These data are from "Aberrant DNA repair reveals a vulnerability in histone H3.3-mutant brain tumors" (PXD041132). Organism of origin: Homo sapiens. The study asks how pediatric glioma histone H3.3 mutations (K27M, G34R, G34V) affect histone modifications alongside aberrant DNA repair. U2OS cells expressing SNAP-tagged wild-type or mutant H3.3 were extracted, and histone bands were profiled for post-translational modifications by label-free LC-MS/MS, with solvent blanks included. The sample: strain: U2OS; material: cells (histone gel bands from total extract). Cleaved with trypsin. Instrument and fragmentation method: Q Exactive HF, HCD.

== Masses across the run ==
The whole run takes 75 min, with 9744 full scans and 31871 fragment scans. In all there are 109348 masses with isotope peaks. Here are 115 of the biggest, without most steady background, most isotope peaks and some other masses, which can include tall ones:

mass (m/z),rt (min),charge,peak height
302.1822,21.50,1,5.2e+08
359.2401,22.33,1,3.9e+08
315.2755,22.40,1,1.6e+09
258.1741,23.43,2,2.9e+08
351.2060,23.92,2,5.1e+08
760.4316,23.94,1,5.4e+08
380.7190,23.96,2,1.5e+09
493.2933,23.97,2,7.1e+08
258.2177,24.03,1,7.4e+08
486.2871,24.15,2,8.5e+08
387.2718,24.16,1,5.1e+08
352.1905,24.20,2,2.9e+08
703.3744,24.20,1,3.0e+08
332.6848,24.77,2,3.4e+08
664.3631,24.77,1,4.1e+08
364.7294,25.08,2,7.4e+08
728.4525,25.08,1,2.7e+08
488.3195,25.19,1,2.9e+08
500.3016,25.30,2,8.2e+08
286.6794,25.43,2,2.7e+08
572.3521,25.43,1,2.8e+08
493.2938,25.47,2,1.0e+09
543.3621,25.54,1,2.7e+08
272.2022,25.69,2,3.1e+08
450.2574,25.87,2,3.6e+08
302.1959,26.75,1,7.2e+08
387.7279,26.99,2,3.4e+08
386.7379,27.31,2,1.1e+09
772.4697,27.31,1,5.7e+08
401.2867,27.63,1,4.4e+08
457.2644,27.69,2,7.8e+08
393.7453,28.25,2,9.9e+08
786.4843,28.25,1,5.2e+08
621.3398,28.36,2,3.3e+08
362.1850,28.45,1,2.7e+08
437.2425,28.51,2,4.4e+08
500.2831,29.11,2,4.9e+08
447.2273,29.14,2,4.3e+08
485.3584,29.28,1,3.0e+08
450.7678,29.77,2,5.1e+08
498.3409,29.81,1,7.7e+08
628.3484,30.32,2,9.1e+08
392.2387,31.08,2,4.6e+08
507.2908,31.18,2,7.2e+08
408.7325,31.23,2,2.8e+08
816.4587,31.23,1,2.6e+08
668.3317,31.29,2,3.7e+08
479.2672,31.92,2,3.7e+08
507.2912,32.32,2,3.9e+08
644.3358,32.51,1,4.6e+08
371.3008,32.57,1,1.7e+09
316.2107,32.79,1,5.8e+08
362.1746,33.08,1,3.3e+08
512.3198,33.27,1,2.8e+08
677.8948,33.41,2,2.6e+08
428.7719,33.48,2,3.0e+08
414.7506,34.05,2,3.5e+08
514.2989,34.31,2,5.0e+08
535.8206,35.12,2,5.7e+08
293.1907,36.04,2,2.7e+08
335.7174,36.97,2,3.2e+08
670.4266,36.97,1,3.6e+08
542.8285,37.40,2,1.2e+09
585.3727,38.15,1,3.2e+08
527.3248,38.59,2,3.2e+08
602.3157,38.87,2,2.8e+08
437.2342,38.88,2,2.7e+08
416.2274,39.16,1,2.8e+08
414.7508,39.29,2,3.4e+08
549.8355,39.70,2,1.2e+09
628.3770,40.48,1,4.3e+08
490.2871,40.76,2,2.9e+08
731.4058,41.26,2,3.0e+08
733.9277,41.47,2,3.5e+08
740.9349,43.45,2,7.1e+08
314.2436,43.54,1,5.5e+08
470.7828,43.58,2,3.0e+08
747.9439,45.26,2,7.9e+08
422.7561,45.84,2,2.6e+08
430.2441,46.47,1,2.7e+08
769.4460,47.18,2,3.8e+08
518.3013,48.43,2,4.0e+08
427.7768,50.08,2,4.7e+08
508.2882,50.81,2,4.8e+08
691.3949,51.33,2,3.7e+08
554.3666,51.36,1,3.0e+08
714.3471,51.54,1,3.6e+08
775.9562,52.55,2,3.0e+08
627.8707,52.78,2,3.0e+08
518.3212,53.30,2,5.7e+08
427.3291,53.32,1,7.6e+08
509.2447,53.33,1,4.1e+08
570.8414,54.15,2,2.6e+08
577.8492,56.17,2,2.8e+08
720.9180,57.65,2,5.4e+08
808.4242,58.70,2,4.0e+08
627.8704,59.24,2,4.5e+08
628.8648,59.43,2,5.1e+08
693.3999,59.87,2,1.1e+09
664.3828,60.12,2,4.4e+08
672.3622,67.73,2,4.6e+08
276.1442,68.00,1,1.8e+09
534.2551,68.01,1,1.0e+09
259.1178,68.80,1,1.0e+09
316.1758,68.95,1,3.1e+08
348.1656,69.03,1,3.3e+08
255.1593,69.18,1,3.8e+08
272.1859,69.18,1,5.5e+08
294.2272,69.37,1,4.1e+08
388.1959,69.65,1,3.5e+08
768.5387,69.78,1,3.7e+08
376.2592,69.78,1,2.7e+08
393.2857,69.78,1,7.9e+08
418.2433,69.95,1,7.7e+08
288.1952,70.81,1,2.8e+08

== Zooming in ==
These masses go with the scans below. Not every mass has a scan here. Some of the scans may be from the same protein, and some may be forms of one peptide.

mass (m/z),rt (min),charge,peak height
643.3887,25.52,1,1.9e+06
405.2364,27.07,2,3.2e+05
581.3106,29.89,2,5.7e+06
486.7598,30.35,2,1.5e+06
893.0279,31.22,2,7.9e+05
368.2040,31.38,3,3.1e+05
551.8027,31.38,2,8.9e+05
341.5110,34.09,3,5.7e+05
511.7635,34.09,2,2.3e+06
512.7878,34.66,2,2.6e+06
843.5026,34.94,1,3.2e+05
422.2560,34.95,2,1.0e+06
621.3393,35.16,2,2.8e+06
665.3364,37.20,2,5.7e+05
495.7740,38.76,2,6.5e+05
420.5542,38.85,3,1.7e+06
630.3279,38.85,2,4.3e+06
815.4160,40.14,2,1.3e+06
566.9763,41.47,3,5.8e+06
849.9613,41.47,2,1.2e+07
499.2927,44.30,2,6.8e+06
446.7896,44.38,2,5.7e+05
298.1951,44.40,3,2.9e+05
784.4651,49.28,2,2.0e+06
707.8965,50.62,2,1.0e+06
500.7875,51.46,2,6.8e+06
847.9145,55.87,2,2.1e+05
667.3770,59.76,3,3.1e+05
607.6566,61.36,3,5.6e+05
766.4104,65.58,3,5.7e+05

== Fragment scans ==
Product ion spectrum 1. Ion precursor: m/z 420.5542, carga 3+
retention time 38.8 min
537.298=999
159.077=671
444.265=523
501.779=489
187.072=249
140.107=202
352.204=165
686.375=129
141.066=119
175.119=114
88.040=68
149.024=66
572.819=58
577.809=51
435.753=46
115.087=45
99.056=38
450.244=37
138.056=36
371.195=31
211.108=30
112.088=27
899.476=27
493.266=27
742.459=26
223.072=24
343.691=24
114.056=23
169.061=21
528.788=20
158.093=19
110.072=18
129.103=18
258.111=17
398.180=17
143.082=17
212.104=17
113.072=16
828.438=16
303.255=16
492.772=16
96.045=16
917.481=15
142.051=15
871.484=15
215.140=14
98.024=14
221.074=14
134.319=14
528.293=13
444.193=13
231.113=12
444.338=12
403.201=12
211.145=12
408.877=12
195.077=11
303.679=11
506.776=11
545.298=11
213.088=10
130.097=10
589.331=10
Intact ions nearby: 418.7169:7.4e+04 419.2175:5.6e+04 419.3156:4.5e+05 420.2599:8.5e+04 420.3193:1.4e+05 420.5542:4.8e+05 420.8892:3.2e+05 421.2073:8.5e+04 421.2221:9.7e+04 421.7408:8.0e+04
Peak annotations: y1 (175.119), y4 (450.244), y5(2+) (303.679), y6(2+) (352.204), y7(2+) (444.265), y8(2+) (501.779), y9(2+) (537.298), y10(2+) (572.819), b2 (187.072), b3 (258.111), y1-17 (158.093), y6-17 (686.375), y6-17(2+) (343.691), y7-17(2+) (435.753), y8-18(2+) (492.772), y8-17(2+) (493.266), y9-18(2+) (528.293), y9-17(2+) (528.788), b2-18 (169.061), a1 (88.040), a2 (159.077), internal AA-28 (115.087), internal AA (143.082), internal ADK[Propionyl] (371.195), imm. R-17 (112.088)
Best hit: DAADK[Propionyl]PRGFAR (0.90)

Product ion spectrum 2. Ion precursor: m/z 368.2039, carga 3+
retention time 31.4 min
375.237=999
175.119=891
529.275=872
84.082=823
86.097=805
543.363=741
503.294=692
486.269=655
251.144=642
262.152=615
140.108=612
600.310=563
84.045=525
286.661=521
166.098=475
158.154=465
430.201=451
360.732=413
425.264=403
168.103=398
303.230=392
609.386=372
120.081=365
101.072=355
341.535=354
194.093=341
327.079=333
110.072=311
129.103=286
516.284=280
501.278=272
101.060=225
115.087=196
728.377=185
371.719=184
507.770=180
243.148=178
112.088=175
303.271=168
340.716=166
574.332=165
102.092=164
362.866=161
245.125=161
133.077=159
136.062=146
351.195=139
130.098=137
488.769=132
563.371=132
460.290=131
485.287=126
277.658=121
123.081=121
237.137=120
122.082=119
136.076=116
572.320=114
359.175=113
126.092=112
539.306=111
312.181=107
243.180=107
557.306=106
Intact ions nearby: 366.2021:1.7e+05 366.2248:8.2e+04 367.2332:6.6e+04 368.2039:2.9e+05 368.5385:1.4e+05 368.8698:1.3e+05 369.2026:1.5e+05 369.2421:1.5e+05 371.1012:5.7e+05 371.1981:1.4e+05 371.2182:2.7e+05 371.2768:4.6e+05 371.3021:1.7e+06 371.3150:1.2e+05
Peak annotations: y1 (175.119), y2 (262.152), y3 (375.237), y4 (503.294), y5 (574.332), y9(2+) (516.284), b4 (430.201), b5 (529.275), b6 (600.310), b7 (728.377), y2-17 (245.125), y4-18 (485.287), y4-17 (486.269), y4-18(2+) (243.148), y5-17 (557.306), y9-17(2+) (507.770), a5 (501.278), a6 (572.320), imm. Q-17 (84.045), imm. L/I (86.097), imm. Q (101.072), imm. R-17 (112.088)
Best hit: ASRDVAQLSR (0.99)

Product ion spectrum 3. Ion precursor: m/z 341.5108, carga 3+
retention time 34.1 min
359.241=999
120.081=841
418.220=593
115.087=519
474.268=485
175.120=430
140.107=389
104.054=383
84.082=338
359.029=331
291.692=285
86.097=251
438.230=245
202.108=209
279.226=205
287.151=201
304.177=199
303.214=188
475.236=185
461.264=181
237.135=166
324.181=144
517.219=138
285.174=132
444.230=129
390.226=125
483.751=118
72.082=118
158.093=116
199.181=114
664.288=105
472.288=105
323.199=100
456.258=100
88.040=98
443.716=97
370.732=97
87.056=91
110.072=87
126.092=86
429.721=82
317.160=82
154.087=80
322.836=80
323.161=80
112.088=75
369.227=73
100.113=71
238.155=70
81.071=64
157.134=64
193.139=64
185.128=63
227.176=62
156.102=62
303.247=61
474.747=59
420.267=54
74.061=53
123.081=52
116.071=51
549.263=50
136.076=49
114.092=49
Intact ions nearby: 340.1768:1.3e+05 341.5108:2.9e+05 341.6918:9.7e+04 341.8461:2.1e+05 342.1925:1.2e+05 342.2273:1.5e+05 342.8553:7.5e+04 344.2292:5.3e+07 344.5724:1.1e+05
Peak annotations: y1 (175.120), y2 (359.241), y3 (474.268), y6(2+) (438.230), b2 (304.177), b3 (418.220), b4 (549.263), b5 (664.288), y1-17 (158.093), y3-18 (456.258), y6-17(2+) (429.721), b2-17 (287.151), a3 (390.226), internal RNMD (517.219), imm. N (87.056), imm. D (88.040), imm. M (104.054), imm. R-17 (112.088), imm. F (120.081)
Best hit: FRNMDK[Propionyl]R (0.90)

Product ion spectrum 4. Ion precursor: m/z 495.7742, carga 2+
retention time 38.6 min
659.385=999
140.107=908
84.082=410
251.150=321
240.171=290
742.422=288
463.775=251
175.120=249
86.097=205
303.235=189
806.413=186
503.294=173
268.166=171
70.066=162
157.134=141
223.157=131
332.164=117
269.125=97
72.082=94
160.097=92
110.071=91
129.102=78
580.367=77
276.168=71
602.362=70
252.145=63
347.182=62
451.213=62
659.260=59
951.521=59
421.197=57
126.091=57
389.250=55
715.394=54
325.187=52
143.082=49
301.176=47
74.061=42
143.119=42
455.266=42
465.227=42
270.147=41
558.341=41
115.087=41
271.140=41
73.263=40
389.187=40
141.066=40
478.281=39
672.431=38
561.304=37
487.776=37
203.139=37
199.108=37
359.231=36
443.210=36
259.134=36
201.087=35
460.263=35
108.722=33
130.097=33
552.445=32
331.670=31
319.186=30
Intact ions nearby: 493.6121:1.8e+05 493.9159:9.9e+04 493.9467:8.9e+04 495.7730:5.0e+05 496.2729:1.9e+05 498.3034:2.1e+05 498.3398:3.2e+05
Peak annotations: y1 (175.120), y2 (276.168), y3 (389.250), y4 (503.294), y5 (602.362), y6 (659.385), y7 (806.413), b2 (332.164), b3 (389.187), y7-64 (742.422), b2-64 (268.166), b3-64 (325.187), a1 (157.134), parent-64(2+) (463.775), internal GVN (271.140), imm. V (72.082), imm. T (74.061), imm. L/I (86.097)
Best hit: K[Propionyl]M[Oxidation]GVNLTR (0.85); alternatively something else (0.15)

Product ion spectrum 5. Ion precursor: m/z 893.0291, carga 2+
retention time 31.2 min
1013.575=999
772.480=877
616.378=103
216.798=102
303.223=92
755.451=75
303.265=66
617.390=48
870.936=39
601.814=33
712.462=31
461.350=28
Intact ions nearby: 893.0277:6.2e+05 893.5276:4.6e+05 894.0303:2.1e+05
Peak annotations: none
Best hit: unidentified

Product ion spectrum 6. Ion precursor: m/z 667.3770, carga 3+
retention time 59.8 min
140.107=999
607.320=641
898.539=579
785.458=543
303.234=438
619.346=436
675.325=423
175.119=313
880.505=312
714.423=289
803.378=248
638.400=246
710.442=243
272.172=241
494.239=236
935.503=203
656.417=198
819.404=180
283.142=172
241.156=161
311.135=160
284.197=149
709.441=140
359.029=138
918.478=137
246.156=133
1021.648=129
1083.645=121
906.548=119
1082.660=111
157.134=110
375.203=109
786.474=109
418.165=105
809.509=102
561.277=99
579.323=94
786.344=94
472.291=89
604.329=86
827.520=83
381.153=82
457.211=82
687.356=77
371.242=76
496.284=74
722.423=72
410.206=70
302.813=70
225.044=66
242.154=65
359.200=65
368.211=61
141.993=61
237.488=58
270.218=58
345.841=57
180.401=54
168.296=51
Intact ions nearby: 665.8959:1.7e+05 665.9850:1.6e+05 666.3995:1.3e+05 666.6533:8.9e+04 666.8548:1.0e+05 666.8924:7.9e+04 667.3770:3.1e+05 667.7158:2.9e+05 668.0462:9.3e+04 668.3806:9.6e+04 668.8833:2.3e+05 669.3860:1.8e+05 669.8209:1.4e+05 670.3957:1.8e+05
Peak annotations: y1 (175.119), y2 (272.172), y3 (371.242), y4 (472.291), y5 (656.417), y6 (785.458), y7 (898.539), y8 (1082.660), b4 (381.153), b5 (494.239), b6 (607.320), b8 (819.404), b8(2+) (410.206), b9 (918.478), y5-18 (638.400), internal GLI (284.197)
Best hit: ADHGLIPDVK[Propionyl]LEK[Propionyl]TVPR (0.90)

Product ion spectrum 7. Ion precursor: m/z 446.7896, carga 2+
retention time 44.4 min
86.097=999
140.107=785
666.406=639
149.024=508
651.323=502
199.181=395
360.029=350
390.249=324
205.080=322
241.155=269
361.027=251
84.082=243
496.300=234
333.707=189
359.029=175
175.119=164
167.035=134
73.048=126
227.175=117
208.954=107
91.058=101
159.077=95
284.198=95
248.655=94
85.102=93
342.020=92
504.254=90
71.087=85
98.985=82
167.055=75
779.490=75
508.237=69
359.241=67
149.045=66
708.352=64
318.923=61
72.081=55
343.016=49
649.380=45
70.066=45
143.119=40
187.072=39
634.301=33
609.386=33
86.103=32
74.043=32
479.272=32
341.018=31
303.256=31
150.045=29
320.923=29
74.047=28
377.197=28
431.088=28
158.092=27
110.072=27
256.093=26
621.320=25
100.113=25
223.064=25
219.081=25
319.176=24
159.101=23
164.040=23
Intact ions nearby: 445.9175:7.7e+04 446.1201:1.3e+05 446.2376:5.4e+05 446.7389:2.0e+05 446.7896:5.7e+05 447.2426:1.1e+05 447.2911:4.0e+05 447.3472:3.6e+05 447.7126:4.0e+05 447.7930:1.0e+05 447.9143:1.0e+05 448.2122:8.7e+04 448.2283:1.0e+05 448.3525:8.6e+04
Peak annotations: y1 (175.119), y2 (359.241), y3 (496.300), y4 (609.386), y5 (666.406), y5(2+) (333.707), y6 (779.490), y6(2+) (390.249), b2 (227.175), b3 (284.198), y1-17 (158.092), y3-17 (479.272), y5-17 (649.380), a2 (199.181), imm. L/I (86.097), imm. H (110.072)
Best hit: ILGIHK[Propionyl]R (0.90)

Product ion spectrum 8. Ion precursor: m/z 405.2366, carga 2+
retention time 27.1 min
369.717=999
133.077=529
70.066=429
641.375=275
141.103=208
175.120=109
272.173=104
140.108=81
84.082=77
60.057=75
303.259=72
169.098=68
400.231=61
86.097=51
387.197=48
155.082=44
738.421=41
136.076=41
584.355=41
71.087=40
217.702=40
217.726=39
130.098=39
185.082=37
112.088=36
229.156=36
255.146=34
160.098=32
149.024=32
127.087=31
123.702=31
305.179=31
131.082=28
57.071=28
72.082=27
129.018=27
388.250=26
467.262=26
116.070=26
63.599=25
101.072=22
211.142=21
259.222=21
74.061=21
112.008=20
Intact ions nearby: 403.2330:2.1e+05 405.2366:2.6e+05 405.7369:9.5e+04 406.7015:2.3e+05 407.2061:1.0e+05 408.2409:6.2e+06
Peak annotations: y1 (175.120), y2 (272.173), y3 (400.231), y4 (584.355), y5 (641.375), y6 (738.421), y6(2+) (369.717), b2 (169.098), y2-17 (255.146), a2 (141.103), internal PG-28 (127.087), internal PG (155.082), internal PGK[Propionyl]Q (467.262), imm. P (70.066), imm. Q (101.072), imm. R-17 (112.088)
Best hit: APGK[Propionyl]QPR (0.90)

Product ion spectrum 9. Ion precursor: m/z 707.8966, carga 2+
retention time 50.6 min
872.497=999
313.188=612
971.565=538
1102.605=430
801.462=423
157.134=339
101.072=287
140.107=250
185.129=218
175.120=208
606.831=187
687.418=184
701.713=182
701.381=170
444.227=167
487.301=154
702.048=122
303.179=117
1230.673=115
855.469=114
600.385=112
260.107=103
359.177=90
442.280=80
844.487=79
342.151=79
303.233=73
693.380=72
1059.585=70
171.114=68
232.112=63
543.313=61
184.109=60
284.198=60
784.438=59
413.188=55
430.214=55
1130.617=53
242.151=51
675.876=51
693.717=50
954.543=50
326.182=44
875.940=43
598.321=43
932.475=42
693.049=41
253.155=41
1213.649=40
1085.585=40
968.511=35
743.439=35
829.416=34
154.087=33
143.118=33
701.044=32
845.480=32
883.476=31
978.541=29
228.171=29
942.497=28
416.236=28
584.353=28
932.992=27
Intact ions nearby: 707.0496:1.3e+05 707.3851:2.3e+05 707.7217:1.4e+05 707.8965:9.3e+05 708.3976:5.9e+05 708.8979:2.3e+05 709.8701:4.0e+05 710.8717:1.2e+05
Peak annotations: y1 (175.120), y2 (303.179), y3 (487.301), y4 (600.385), y5 (687.418), y6 (801.462), y7 (872.497), y8 (971.565), y9 (1102.605), y10 (1230.673), b2 (185.129), b3 (313.188), b4 (444.227), y6-17 (784.438), y7-17 (855.469), y8-17 (954.543), y9-17 (1085.585), y10-17 (1213.649), y10-18(2+) (606.831), a2 (157.134), a4 (416.236), internal VA-28 (143.118), internal VA (171.114), internal QM-28 (232.112), internal IQ (242.151), internal QM (260.107), internal QMV (359.177), internal QMVA (430.214), imm. Q (101.072)
Best hit: AIQMVANSLK[Propionyl]QR (0.90)

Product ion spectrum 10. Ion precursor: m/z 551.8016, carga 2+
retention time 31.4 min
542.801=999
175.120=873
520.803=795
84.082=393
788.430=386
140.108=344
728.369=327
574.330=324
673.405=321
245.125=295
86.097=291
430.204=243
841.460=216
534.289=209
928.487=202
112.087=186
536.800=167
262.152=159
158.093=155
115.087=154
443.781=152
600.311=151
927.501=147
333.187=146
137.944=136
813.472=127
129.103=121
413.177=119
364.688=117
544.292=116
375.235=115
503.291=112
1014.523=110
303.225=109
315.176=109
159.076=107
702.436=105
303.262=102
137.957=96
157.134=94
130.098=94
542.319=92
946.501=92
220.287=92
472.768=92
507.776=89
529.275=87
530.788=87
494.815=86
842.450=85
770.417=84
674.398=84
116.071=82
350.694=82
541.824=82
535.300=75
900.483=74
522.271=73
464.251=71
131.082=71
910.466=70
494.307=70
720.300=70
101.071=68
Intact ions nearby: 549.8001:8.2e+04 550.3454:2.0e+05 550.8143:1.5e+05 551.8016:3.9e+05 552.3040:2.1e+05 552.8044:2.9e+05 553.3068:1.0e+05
The same neutral mass as scan 2, at another charge and at about the same time. Recurring here: that scan's b5, b6, b7, y1, y2, y3, y4 and y5.
Peak annotations: y1 (175.120), y2 (262.152), y3 (375.235), y4 (503.291), y5 (574.330), y6 (673.405), y7 (788.430), y8(2+) (472.768), b2 (159.076), b3 (315.176), b4 (430.204), b5 (529.275), b6 (600.311), b7 (728.369), b7(2+) (364.688), b8 (841.460), b9 (928.487), y1-17 (158.093), y2-17 (245.125), y7-18 (770.417), y8-17 (927.501), y8-17(2+) (464.251), y9-17 (1014.523), y9-17(2+) (507.776), b4-17 (413.177), b9-18 (910.466), a2 (131.082), parent-18(2+) (542.801), imm. L/I (86.097), imm. Q (101.071), imm. R-17 (112.087)
Best hit: ASRDVAQLSR (0.99)

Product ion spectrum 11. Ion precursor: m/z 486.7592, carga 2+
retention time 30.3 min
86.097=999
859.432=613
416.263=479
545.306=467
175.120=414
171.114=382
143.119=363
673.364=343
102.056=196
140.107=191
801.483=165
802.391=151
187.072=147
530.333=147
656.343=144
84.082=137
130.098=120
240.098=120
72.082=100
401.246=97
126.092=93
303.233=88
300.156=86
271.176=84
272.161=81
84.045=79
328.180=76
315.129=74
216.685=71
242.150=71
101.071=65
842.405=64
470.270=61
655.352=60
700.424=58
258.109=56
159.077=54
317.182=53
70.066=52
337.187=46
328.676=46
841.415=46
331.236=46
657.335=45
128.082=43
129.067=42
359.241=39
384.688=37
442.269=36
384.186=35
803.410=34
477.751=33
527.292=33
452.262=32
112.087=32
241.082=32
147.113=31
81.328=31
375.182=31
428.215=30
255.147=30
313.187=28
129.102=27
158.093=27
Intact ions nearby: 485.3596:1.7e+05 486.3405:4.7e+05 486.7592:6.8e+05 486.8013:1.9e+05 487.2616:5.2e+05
Peak annotations: y1 (175.120), y2 (359.241), y3 (416.263), y4 (545.306), y5 (673.364), y5(2+) (337.187), y7 (859.432), b2 (171.114), b3 (300.156), b4 (428.215), y1-17 (158.093), y4-18 (527.292), y5-18 (655.352), y5-17 (656.343), y5-18(2+) (328.180), y5-17(2+) (328.676), y7-18 (841.415), y7-17 (842.405), a2 (143.119), a3 (272.161), parent-18(2+) (477.751), internal GE-28 (159.077), internal GE (187.072), internal EQ-18 (240.098), internal GK[Propionyl] (242.150), internal EQ (258.109), internal GEQ (315.129), imm. E-18 (84.045), imm. L/I (86.097), imm. Q (101.071), imm. E (102.056), imm. R-17 (112.087)
Best hit: LGEQEGK[Propionyl]R (0.90)

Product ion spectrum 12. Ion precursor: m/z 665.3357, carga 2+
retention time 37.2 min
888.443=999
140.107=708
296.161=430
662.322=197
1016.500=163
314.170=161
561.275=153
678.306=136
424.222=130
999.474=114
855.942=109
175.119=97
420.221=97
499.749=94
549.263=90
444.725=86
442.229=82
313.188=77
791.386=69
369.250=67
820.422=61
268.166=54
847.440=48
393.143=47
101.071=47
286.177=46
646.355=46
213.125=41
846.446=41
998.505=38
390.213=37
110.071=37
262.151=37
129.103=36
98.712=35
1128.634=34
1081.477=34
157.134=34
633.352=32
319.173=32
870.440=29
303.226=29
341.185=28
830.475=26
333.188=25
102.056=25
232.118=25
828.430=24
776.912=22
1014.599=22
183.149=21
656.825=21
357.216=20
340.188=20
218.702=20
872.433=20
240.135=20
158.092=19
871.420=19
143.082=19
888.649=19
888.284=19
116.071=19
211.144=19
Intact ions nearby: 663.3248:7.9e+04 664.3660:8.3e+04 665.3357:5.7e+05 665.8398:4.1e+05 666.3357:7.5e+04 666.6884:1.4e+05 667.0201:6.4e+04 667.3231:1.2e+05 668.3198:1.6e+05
Peak annotations: y1 (175.119), y2 (262.151), y3 (333.188), y4 (420.221), y5 (549.263), y6 (678.306), y7 (791.386), y8 (888.443), y8(2+) (444.725), y9 (1016.500), b2 (314.170), b3 (442.229), y1-17 (158.092), y8-18 (870.440), y8-17 (871.420), y9-17 (999.474), y9-18(2+) (499.749), b2-18 (296.161), b3-18 (424.222), a1 (102.056), a2 (286.177), parent-17(2+) (656.825), internal PL-28 (183.149), internal PL (211.144), internal K[Propionyl]Q (313.188), internal PLE (340.188), imm. Q (101.071)
Best hit: EK[Propionyl]QPLEESASR (0.90)

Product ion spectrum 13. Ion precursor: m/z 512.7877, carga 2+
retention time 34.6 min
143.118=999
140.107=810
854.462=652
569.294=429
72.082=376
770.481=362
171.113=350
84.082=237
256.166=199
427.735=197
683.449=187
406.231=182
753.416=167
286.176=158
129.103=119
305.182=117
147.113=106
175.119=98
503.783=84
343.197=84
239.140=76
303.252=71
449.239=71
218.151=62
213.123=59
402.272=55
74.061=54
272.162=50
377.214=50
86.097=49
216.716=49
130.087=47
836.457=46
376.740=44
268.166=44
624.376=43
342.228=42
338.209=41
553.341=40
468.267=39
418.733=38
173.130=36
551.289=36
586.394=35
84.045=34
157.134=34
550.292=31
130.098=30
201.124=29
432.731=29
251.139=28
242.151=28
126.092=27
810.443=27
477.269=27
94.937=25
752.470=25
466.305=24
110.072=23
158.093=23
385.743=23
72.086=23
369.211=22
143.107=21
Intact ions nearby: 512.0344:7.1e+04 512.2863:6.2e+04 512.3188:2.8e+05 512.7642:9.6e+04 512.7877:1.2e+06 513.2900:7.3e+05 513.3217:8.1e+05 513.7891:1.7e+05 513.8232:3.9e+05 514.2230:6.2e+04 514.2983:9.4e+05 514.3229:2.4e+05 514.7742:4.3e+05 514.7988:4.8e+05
Peak annotations: y1 (147.113), y2 (218.151), y3 (305.182), y4 (406.231), y5 (569.294), y6 (753.416), y6(2+) (377.214), y7 (854.462), y7(2+) (427.735), y8(2+) (477.269), b2 (171.113), b3 (272.162), y1-18 (129.103), y1-17 (130.087), y2-17 (201.124), y5-18 (551.289), y7-18 (836.457), y7-18(2+) (418.733), y8-18(2+) (468.267), a2 (143.118), parent-18(2+) (503.783), internal TK[Propionyl]-18 (268.166), internal TK[Propionyl] (286.176), internal TK[Propionyl]Y (449.239), internal TK[Propionyl]YT (550.292), imm. V (72.082), imm. T (74.061), imm. K-17 (84.082)
Best hit: AVTK[Propionyl]YTSAK (0.90)

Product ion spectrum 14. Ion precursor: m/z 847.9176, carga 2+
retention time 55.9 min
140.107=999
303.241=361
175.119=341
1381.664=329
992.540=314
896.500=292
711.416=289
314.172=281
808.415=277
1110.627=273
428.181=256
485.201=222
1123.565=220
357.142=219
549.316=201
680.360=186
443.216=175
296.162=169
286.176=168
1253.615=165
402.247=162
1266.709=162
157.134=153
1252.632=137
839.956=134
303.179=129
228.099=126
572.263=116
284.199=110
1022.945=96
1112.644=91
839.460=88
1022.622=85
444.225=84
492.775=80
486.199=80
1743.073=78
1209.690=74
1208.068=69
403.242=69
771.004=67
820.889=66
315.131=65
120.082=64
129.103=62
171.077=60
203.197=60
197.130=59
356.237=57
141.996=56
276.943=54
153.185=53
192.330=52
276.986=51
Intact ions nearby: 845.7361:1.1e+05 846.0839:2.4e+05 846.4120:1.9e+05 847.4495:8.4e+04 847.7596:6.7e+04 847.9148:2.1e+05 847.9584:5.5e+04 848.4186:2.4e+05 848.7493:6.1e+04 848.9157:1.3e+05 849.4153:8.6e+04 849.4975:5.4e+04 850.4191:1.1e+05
Peak annotations: y1 (175.119), y2 (303.179), y3 (402.247), y4 (549.316), y5 (680.360), y6 (808.415), y7 (992.540), y8 (1123.565), y9 (1252.632), y10 (1381.664), b2 (314.172), b3 (443.216), b4 (572.263), b2-18 (296.162), a1 (157.134), a2 (286.176), internal MK[Propionyl]Q (444.225), imm. F (120.082)
Best hit: K[Propionyl]EEEMK[Propionyl]QMFVQR (0.80); alternatively [Propionyl]-KEEEMK[Propionyl]QMFVQR (0.05)
Same sequence; the site is what is uncertain.

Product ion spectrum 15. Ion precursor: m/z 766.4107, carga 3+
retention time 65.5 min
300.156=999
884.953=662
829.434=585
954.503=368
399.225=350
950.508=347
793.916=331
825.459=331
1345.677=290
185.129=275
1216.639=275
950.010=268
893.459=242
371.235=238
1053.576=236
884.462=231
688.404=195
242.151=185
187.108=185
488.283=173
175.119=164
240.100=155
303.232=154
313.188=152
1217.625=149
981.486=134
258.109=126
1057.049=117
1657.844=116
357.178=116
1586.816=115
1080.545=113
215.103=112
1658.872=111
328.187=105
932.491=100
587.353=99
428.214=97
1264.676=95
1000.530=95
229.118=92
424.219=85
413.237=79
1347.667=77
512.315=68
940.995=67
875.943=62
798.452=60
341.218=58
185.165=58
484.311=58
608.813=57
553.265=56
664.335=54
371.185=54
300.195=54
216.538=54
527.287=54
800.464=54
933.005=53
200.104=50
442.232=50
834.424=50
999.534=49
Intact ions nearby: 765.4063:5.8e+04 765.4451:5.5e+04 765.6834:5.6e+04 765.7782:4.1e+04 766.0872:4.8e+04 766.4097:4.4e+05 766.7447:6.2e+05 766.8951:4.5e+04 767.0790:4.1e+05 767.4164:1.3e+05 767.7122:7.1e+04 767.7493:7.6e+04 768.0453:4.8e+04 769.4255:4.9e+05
Peak annotations: y1 (175.119), y3 (488.283), y4 (587.353), y5 (688.404), y6 (825.459), y6(2+) (413.237), y7 (954.503), y8 (1053.576), y8(2+) (527.287), y9 (1216.639), y9(2+) (608.813), y10 (1345.677), y12 (1586.816), y12(2+) (793.916), y13 (1657.844), y13(2+) (829.434), y14(2+) (893.459), y15(2+) (950.010), y16(2+) (999.534), y17(2+) (1057.049), b2 (185.129), b3 (300.156), b4 (399.225), b5 (512.315), y10-18(2+) (664.335), y14-18(2+) (884.462), y14-17(2+) (884.953), y15-18(2+) (940.995), a5 (484.311), internal DV-28 (187.108), internal QA (200.104), internal DV (215.103), internal LD (229.118), internal IQ (242.151), internal IQA (313.188), internal LDV (328.187), internal VIQ (341.218), internal AGK[Propionyl]E (442.232), y15(2+)+i (950.508)
Best hit: ALDVIQAGK[Propionyl]EYVEHTVK[Propionyl]ER (0.90)

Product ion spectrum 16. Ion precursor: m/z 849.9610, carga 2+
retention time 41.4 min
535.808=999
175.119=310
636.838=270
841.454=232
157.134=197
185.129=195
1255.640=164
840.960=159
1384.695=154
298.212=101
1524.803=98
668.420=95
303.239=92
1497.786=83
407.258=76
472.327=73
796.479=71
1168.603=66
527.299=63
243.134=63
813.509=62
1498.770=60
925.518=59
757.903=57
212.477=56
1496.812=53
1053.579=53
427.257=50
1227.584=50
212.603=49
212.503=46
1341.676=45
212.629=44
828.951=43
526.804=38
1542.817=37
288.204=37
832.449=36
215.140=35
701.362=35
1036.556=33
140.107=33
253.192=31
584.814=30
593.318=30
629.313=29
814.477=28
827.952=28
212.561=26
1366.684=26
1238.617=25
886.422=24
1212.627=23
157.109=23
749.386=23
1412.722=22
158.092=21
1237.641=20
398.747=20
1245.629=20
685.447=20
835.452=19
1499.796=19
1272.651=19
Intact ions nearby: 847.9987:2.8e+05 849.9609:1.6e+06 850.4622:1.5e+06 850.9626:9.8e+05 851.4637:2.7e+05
Peak annotations: y1 (175.119), y2 (288.204), y3 (472.327), y5 (685.447), y6 (813.509), y8(2+) (535.808), y9(2+) (593.318), y10 (1272.651), y10(2+) (636.838), y11(2+) (701.362), y12(2+) (757.903), b2 (185.129), b3 (298.212), b4 (427.257), b6 (629.313), b8 (886.422), b11 (1227.584), b13 (1524.803), y1-18 (157.109), y1-17 (158.092), y5-17 (668.420), y6-17 (796.479), y7-17 (925.518), y8-17 (1053.579), y8-18(2+) (526.804), y8-17(2+) (527.299), y9-17 (1168.603), y9-17(2+) (584.814), y10-17 (1255.640), y11-17 (1384.695), y12-17 (1497.786), y12-17(2+) (749.386), a2 (157.134), a13 (1496.812), parent-18(2+) (840.960), parent-17(2+) (841.454), internal IE-28 (215.140), internal IE (243.134)
Best hit: AIIESDQEQGRK[Propionyl]LR (0.90)

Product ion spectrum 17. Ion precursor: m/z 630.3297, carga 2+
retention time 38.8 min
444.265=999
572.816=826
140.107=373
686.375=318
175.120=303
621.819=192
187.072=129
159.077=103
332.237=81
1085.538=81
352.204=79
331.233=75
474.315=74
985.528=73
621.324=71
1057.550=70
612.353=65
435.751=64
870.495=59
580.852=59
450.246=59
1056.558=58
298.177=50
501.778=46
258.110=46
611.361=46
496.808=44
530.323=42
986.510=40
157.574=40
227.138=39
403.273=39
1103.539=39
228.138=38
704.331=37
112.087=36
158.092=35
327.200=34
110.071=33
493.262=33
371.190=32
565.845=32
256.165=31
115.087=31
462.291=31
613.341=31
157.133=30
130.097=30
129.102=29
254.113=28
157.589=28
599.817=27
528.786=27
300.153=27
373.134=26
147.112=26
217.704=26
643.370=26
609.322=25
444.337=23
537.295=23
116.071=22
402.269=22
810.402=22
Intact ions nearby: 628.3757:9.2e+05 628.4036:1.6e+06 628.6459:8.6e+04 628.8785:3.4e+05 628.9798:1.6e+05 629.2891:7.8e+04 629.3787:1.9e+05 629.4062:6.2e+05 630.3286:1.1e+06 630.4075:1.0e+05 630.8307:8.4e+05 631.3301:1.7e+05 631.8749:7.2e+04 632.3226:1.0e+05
Same neutral mass as scan 1, in a different charge state and at about the same time. The peaks in common include that scan's b3, y1, y4, y6(2+), y7(2+), y8(2+), y9(2+) and y10(2+).
Peak annotations: y1 (175.120), y4 (450.246), y6(2+) (352.204), y7(2+) (444.265), y8(2+) (501.778), y9(2+) (537.295), y10(2+) (572.816), b2 (187.072), b3 (258.110), b4 (373.134), b10 (1085.538), y1-17 (158.092), y6-17 (686.375), y7-17 (870.495), y7-17(2+) (435.751), y8-17 (985.528), y8-17(2+) (493.262), y9-17 (1056.558), y9-17(2+) (528.786), a2 (159.077), a10 (1057.550), parent-18(2+) (621.324), parent-17(2+) (621.819), internal ADK[Propionyl] (371.190), imm. R-17 (112.087)
Best hit: DAADK[Propionyl]PRGFAR (0.90)

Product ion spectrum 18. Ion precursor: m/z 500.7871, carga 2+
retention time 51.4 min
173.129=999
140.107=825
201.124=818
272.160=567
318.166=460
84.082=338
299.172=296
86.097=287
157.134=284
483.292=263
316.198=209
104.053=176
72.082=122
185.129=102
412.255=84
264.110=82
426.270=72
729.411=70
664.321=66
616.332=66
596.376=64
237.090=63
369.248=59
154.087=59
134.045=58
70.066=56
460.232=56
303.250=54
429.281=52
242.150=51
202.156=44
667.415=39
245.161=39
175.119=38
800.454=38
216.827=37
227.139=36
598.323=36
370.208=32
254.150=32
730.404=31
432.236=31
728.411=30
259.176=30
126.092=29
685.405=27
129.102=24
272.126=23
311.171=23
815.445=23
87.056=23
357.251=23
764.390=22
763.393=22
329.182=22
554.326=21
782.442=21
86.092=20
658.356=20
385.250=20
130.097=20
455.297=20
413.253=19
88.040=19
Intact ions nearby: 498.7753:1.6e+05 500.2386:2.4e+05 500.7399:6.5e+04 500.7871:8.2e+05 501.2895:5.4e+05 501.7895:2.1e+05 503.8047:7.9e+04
Peak annotations: y1 (134.045), y2 (318.166), y5 (616.332), y6 (729.411), y7 (800.454), b2 (201.124), b3 (272.160), y5-18 (598.323), y7-18 (782.442), b3-18 (254.150), a2 (173.129), internal LA-28 (157.134), internal LA (185.129), internal GK[Propionyl] (242.150), internal GGK[Propionyl] (299.172), internal K[Propionyl]K[Propionyl] (369.248), internal LGGK[Propionyl] (412.255), internal GK[Propionyl]K[Propionyl] (426.270), internal GGK[Propionyl]K[Propionyl] (483.292), imm. L/I (86.097), imm. D (88.040)
Best hit: SLALGGK[Propionyl]K[Propionyl]D (0.90)

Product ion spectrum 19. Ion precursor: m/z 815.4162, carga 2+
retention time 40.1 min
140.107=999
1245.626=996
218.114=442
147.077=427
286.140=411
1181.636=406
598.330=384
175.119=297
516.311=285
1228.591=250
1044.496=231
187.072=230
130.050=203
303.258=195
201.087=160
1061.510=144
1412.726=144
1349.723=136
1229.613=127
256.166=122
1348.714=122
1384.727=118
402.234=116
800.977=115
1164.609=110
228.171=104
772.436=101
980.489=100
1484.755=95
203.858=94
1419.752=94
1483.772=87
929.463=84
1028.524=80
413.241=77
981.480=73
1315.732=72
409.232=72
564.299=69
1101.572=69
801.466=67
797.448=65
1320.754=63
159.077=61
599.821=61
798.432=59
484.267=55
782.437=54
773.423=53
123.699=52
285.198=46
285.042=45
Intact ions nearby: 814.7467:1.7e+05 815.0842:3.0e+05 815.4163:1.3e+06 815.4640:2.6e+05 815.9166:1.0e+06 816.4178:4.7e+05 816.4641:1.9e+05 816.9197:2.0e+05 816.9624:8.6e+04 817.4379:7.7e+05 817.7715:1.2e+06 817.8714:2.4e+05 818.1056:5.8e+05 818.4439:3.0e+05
Peak annotations: y1 (147.077), y2 (218.114), y3 (402.234), y10 (1245.626), b2 (187.072), b3 (286.140), b6 (598.330), b9 (929.463), b10 (1044.496), b11 (1228.591), b12 (1412.726), b13 (1483.772), y1-17 (130.050), y2-17 (201.087), y10-64 (1181.636), b11-64 (1164.609), b13-64 (1419.752), a2 (159.077), a12 (1384.727), internal K[Propionyl]A-28 (228.171), internal K[Propionyl]A (256.166)
Best hit: DAVVGRPSM[Oxidation]DK[Propionyl]K[Propionyl]AQ (0.90)

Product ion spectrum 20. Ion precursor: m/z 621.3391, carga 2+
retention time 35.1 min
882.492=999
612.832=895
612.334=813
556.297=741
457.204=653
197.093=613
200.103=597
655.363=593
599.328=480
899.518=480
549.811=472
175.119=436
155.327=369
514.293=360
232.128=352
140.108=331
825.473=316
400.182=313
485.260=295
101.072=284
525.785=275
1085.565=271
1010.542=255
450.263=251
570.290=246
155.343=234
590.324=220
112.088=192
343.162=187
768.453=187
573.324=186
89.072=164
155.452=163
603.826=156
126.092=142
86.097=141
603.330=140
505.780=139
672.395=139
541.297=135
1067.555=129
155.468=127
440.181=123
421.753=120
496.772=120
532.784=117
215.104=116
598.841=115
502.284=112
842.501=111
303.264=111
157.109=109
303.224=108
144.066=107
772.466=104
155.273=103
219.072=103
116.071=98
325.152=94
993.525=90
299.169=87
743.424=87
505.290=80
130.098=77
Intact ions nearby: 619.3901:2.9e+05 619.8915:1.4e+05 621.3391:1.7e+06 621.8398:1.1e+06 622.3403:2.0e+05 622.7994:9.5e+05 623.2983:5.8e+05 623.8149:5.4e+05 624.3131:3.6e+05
Peak annotations: y1 (175.119), y4 (502.284), y5 (573.324), y6 (672.395), y8 (842.501), y8(2+) (421.753), y9 (899.518), y9(2+) (450.263), y10(2+) (514.293), y11(2+) (549.811), b1 (144.066), b2 (215.104), b3 (343.162), b4 (400.182), b5 (457.204), b6 (570.290), b10 (1010.542), b10(2+) (505.780), b11 (1067.555), y1-18 (157.109), y4-17 (485.260), y5-17 (556.297), y6-17 (655.363), y7-17 (768.453), y8-17 (825.473), y9-17 (882.492), y11-17(2+) (541.297), b2-18 (197.093), b3-18 (325.152), b5-17 (440.181), b10-17 (993.525), b10-18(2+) (496.772), a1 (116.071), parent-18(2+) (612.334), parent-17(2+) (612.832), internal AQ (200.103), imm. L/I (86.097), imm. Q (101.072), imm. R-17 (112.088)
Best hit: [Acetyl]-TAQGGLVANRGR (0.99)

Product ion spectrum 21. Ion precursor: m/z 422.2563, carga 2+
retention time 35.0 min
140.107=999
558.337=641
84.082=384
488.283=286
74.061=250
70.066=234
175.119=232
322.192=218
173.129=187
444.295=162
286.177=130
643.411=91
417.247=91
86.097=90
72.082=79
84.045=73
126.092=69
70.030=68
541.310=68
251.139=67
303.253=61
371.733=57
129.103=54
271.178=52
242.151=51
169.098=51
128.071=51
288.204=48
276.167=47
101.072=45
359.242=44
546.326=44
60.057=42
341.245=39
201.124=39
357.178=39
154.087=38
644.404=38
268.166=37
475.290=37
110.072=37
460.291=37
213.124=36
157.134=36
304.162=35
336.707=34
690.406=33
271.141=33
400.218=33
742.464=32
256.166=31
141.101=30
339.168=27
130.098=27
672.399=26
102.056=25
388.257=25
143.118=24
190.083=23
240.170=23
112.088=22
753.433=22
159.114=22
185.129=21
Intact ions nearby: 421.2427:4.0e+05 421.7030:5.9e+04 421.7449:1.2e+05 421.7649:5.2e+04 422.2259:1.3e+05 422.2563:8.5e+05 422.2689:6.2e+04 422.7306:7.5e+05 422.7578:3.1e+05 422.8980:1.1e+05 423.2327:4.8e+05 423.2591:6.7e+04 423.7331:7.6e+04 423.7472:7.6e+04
Peak annotations: y1 (175.119), y2 (288.204), y4 (444.295), y5 (558.337), y6 (742.464), y6(2+) (371.733), b2 (286.177), b3 (400.218), y2-17 (271.178), y5-17 (541.310), b2-18 (268.166), a1 (74.061), internal NGV (271.141), imm. V (72.082), imm. L/I (86.097), imm. R-17 (112.088)
Best hit: TK[Propionyl]NGVIR (0.90)

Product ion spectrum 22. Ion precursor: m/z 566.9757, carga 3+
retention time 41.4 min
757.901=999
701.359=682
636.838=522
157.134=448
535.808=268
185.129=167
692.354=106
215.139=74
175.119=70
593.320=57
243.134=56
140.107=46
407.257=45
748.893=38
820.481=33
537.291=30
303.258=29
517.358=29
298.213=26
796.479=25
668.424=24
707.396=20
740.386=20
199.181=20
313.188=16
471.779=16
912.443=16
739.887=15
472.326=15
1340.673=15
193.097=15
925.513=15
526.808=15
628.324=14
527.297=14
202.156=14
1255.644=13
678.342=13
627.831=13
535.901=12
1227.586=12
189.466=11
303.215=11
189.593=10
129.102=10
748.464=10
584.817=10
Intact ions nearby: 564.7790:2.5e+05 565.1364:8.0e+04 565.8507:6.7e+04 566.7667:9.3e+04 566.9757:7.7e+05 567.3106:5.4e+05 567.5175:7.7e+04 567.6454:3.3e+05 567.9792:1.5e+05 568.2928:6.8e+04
Same neutral mass as scan 16, at another charge and at about the same time. The peaks in common include scan 16's b3, y1, y3, y8(2+), y9(2+), y10(2+), y11(2+) and y12(2+).
Peak annotations: y1 (175.119), y3 (472.326), y6(2+) (407.257), y7(2+) (471.779), y8(2+) (535.808), y9(2+) (593.320), y10(2+) (636.838), y11(2+) (701.359), y12(2+) (757.901), b2 (185.129), b3 (298.213), y5-17 (668.424), y6-17 (796.479), y8-18(2+) (526.808), y8-17(2+) (527.297), y10-17 (1255.644), y10-18(2+) (627.831), y10-17(2+) (628.324), y11-18(2+) (692.354), y12-18(2+) (748.893), a2 (157.134), internal IE-28 (215.139), internal IE (243.134)
Best hit: AIIESDQEQGRK[Propionyl]LR (0.90)

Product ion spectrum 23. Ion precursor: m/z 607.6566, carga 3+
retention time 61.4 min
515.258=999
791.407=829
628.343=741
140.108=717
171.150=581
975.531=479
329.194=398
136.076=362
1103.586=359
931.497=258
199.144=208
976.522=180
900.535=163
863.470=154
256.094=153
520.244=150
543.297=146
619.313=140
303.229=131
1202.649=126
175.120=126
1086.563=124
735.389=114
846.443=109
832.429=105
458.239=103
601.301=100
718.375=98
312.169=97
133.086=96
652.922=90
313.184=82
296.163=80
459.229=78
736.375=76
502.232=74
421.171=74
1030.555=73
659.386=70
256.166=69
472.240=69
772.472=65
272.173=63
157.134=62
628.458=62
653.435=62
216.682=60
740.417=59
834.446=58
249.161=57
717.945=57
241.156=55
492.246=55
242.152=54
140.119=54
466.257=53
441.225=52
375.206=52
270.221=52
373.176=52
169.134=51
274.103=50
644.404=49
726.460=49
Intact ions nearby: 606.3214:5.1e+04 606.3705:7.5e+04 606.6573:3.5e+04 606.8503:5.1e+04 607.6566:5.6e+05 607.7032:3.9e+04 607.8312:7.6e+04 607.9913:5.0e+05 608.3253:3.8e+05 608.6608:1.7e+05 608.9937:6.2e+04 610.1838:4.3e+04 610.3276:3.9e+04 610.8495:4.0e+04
Peak annotations: y1 (175.120), y2 (272.173), y3 (329.194), y4 (458.239), y5 (515.258), y6 (628.343), y7 (791.407), y8 (975.531), y9 (1103.586), y10 (1202.649), b2 (199.144), b3 (256.166), b5 (472.240), b6 (619.313), b7 (718.375), b8 (846.443), b9 (1030.555), y3-17 (312.169), y9-17 (1086.563), y9-18(2+) (543.297), b6-18 (601.301), a2 (171.150), internal GSE-18 (256.094), internal GSE (274.103), internal FVQ (375.206), internal GSEF (421.171), imm. Y (136.076)
Best hit: VVGSEFVQK[Propionyl]YLGEGPR (0.90)

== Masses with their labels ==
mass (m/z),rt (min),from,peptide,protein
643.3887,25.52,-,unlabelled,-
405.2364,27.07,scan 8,APGK[Propionyl]QPR,MRM3
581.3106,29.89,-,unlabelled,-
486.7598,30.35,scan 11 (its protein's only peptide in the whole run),LGEQEGK[Propionyl]R,KPNA6 (rests on one peptide)
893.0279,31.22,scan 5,unlabelled,-
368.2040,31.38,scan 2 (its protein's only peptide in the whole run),ASRDVAQLSR,RMDN1 (rests on one peptide)
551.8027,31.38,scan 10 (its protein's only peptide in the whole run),ASRDVAQLSR,RMDN1 (rests on one peptide)
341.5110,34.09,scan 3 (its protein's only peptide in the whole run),FRNMDK[Propionyl]R,ARPC1A (rests on one peptide)
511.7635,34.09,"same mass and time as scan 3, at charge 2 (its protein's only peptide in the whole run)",FRNMDK[Propionyl]R,ARPC1A (rests on one peptide)
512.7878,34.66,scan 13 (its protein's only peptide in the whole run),AVTK[Propionyl]YTSAK,H2BC12 (or a close relative) (rests on one peptide)
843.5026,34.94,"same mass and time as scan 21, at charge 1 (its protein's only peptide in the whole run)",TK[Propionyl]NGVIR,MAPK8 (rests on one peptide)
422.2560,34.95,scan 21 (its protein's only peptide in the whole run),TK[Propionyl]NGVIR,MAPK8 (rests on one peptide)
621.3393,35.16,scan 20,[Acetyl]-TAQGGLVANRGR,EMC4
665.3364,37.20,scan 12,EK[Propionyl]QPLEESASR,MRM3
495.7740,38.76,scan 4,K[Propionyl]M[Oxidation]GVNLTR,PYCR2
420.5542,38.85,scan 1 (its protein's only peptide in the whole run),DAADK[Propionyl]PRGFAR,CBX3 (rests on one peptide)
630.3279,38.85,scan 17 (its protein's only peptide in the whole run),DAADK[Propionyl]PRGFAR,CBX3 (rests on one peptide)
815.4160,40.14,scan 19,DAVVGRPSM[Oxidation]DK[Propionyl]K[Propionyl]AQ,ATL3
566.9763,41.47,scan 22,AIIESDQEQGRK[Propionyl]LR,SCRN1
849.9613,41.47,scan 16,AIIESDQEQGRK[Propionyl]LR,SCRN1
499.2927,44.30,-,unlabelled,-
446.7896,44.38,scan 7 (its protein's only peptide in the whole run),ILGIHK[Propionyl]R,PALS2 (rests on one peptide)
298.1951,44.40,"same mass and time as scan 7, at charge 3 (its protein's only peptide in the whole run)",ILGIHK[Propionyl]R,PALS2 (rests on one peptide)
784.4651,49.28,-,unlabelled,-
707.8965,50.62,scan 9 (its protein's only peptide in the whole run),AIQMVANSLK[Propionyl]QR,AKT2 (rests on one peptide)
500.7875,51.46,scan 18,SLALGGK[Propionyl]K[Propionyl]D,PYCR2
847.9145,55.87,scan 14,K[Propionyl]EEEMK[Propionyl]QMFVQR (site uncertain),SEPTIN10
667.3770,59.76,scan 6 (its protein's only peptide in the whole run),ADHGLIPDVK[Propionyl]LEK[Propionyl]TVPR,KDM8 (rests on one peptide)
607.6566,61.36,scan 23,VVGSEFVQK[Propionyl]YLGEGPR,PSMC4
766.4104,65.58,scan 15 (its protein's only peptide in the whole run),ALDVIQAGK[Propionyl]EYVEHTVK[Propionyl]ER,DNAJC8 (rests on one peptide)

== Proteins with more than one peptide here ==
- Scans 4 and 18: 2 peptides of Pyrroline-5-carboxylate reductase 2 (PYCR2, Q96C36). These scans cover residues 47-54 and 312-320 of its 320 residues.
- Scans 8 and 12: 2 peptides of rRNA methyltransferase 3, mitochondrial (MRM3, Q9HC36). These scans cover residues 53-59 and 72-82 of its 420 residues.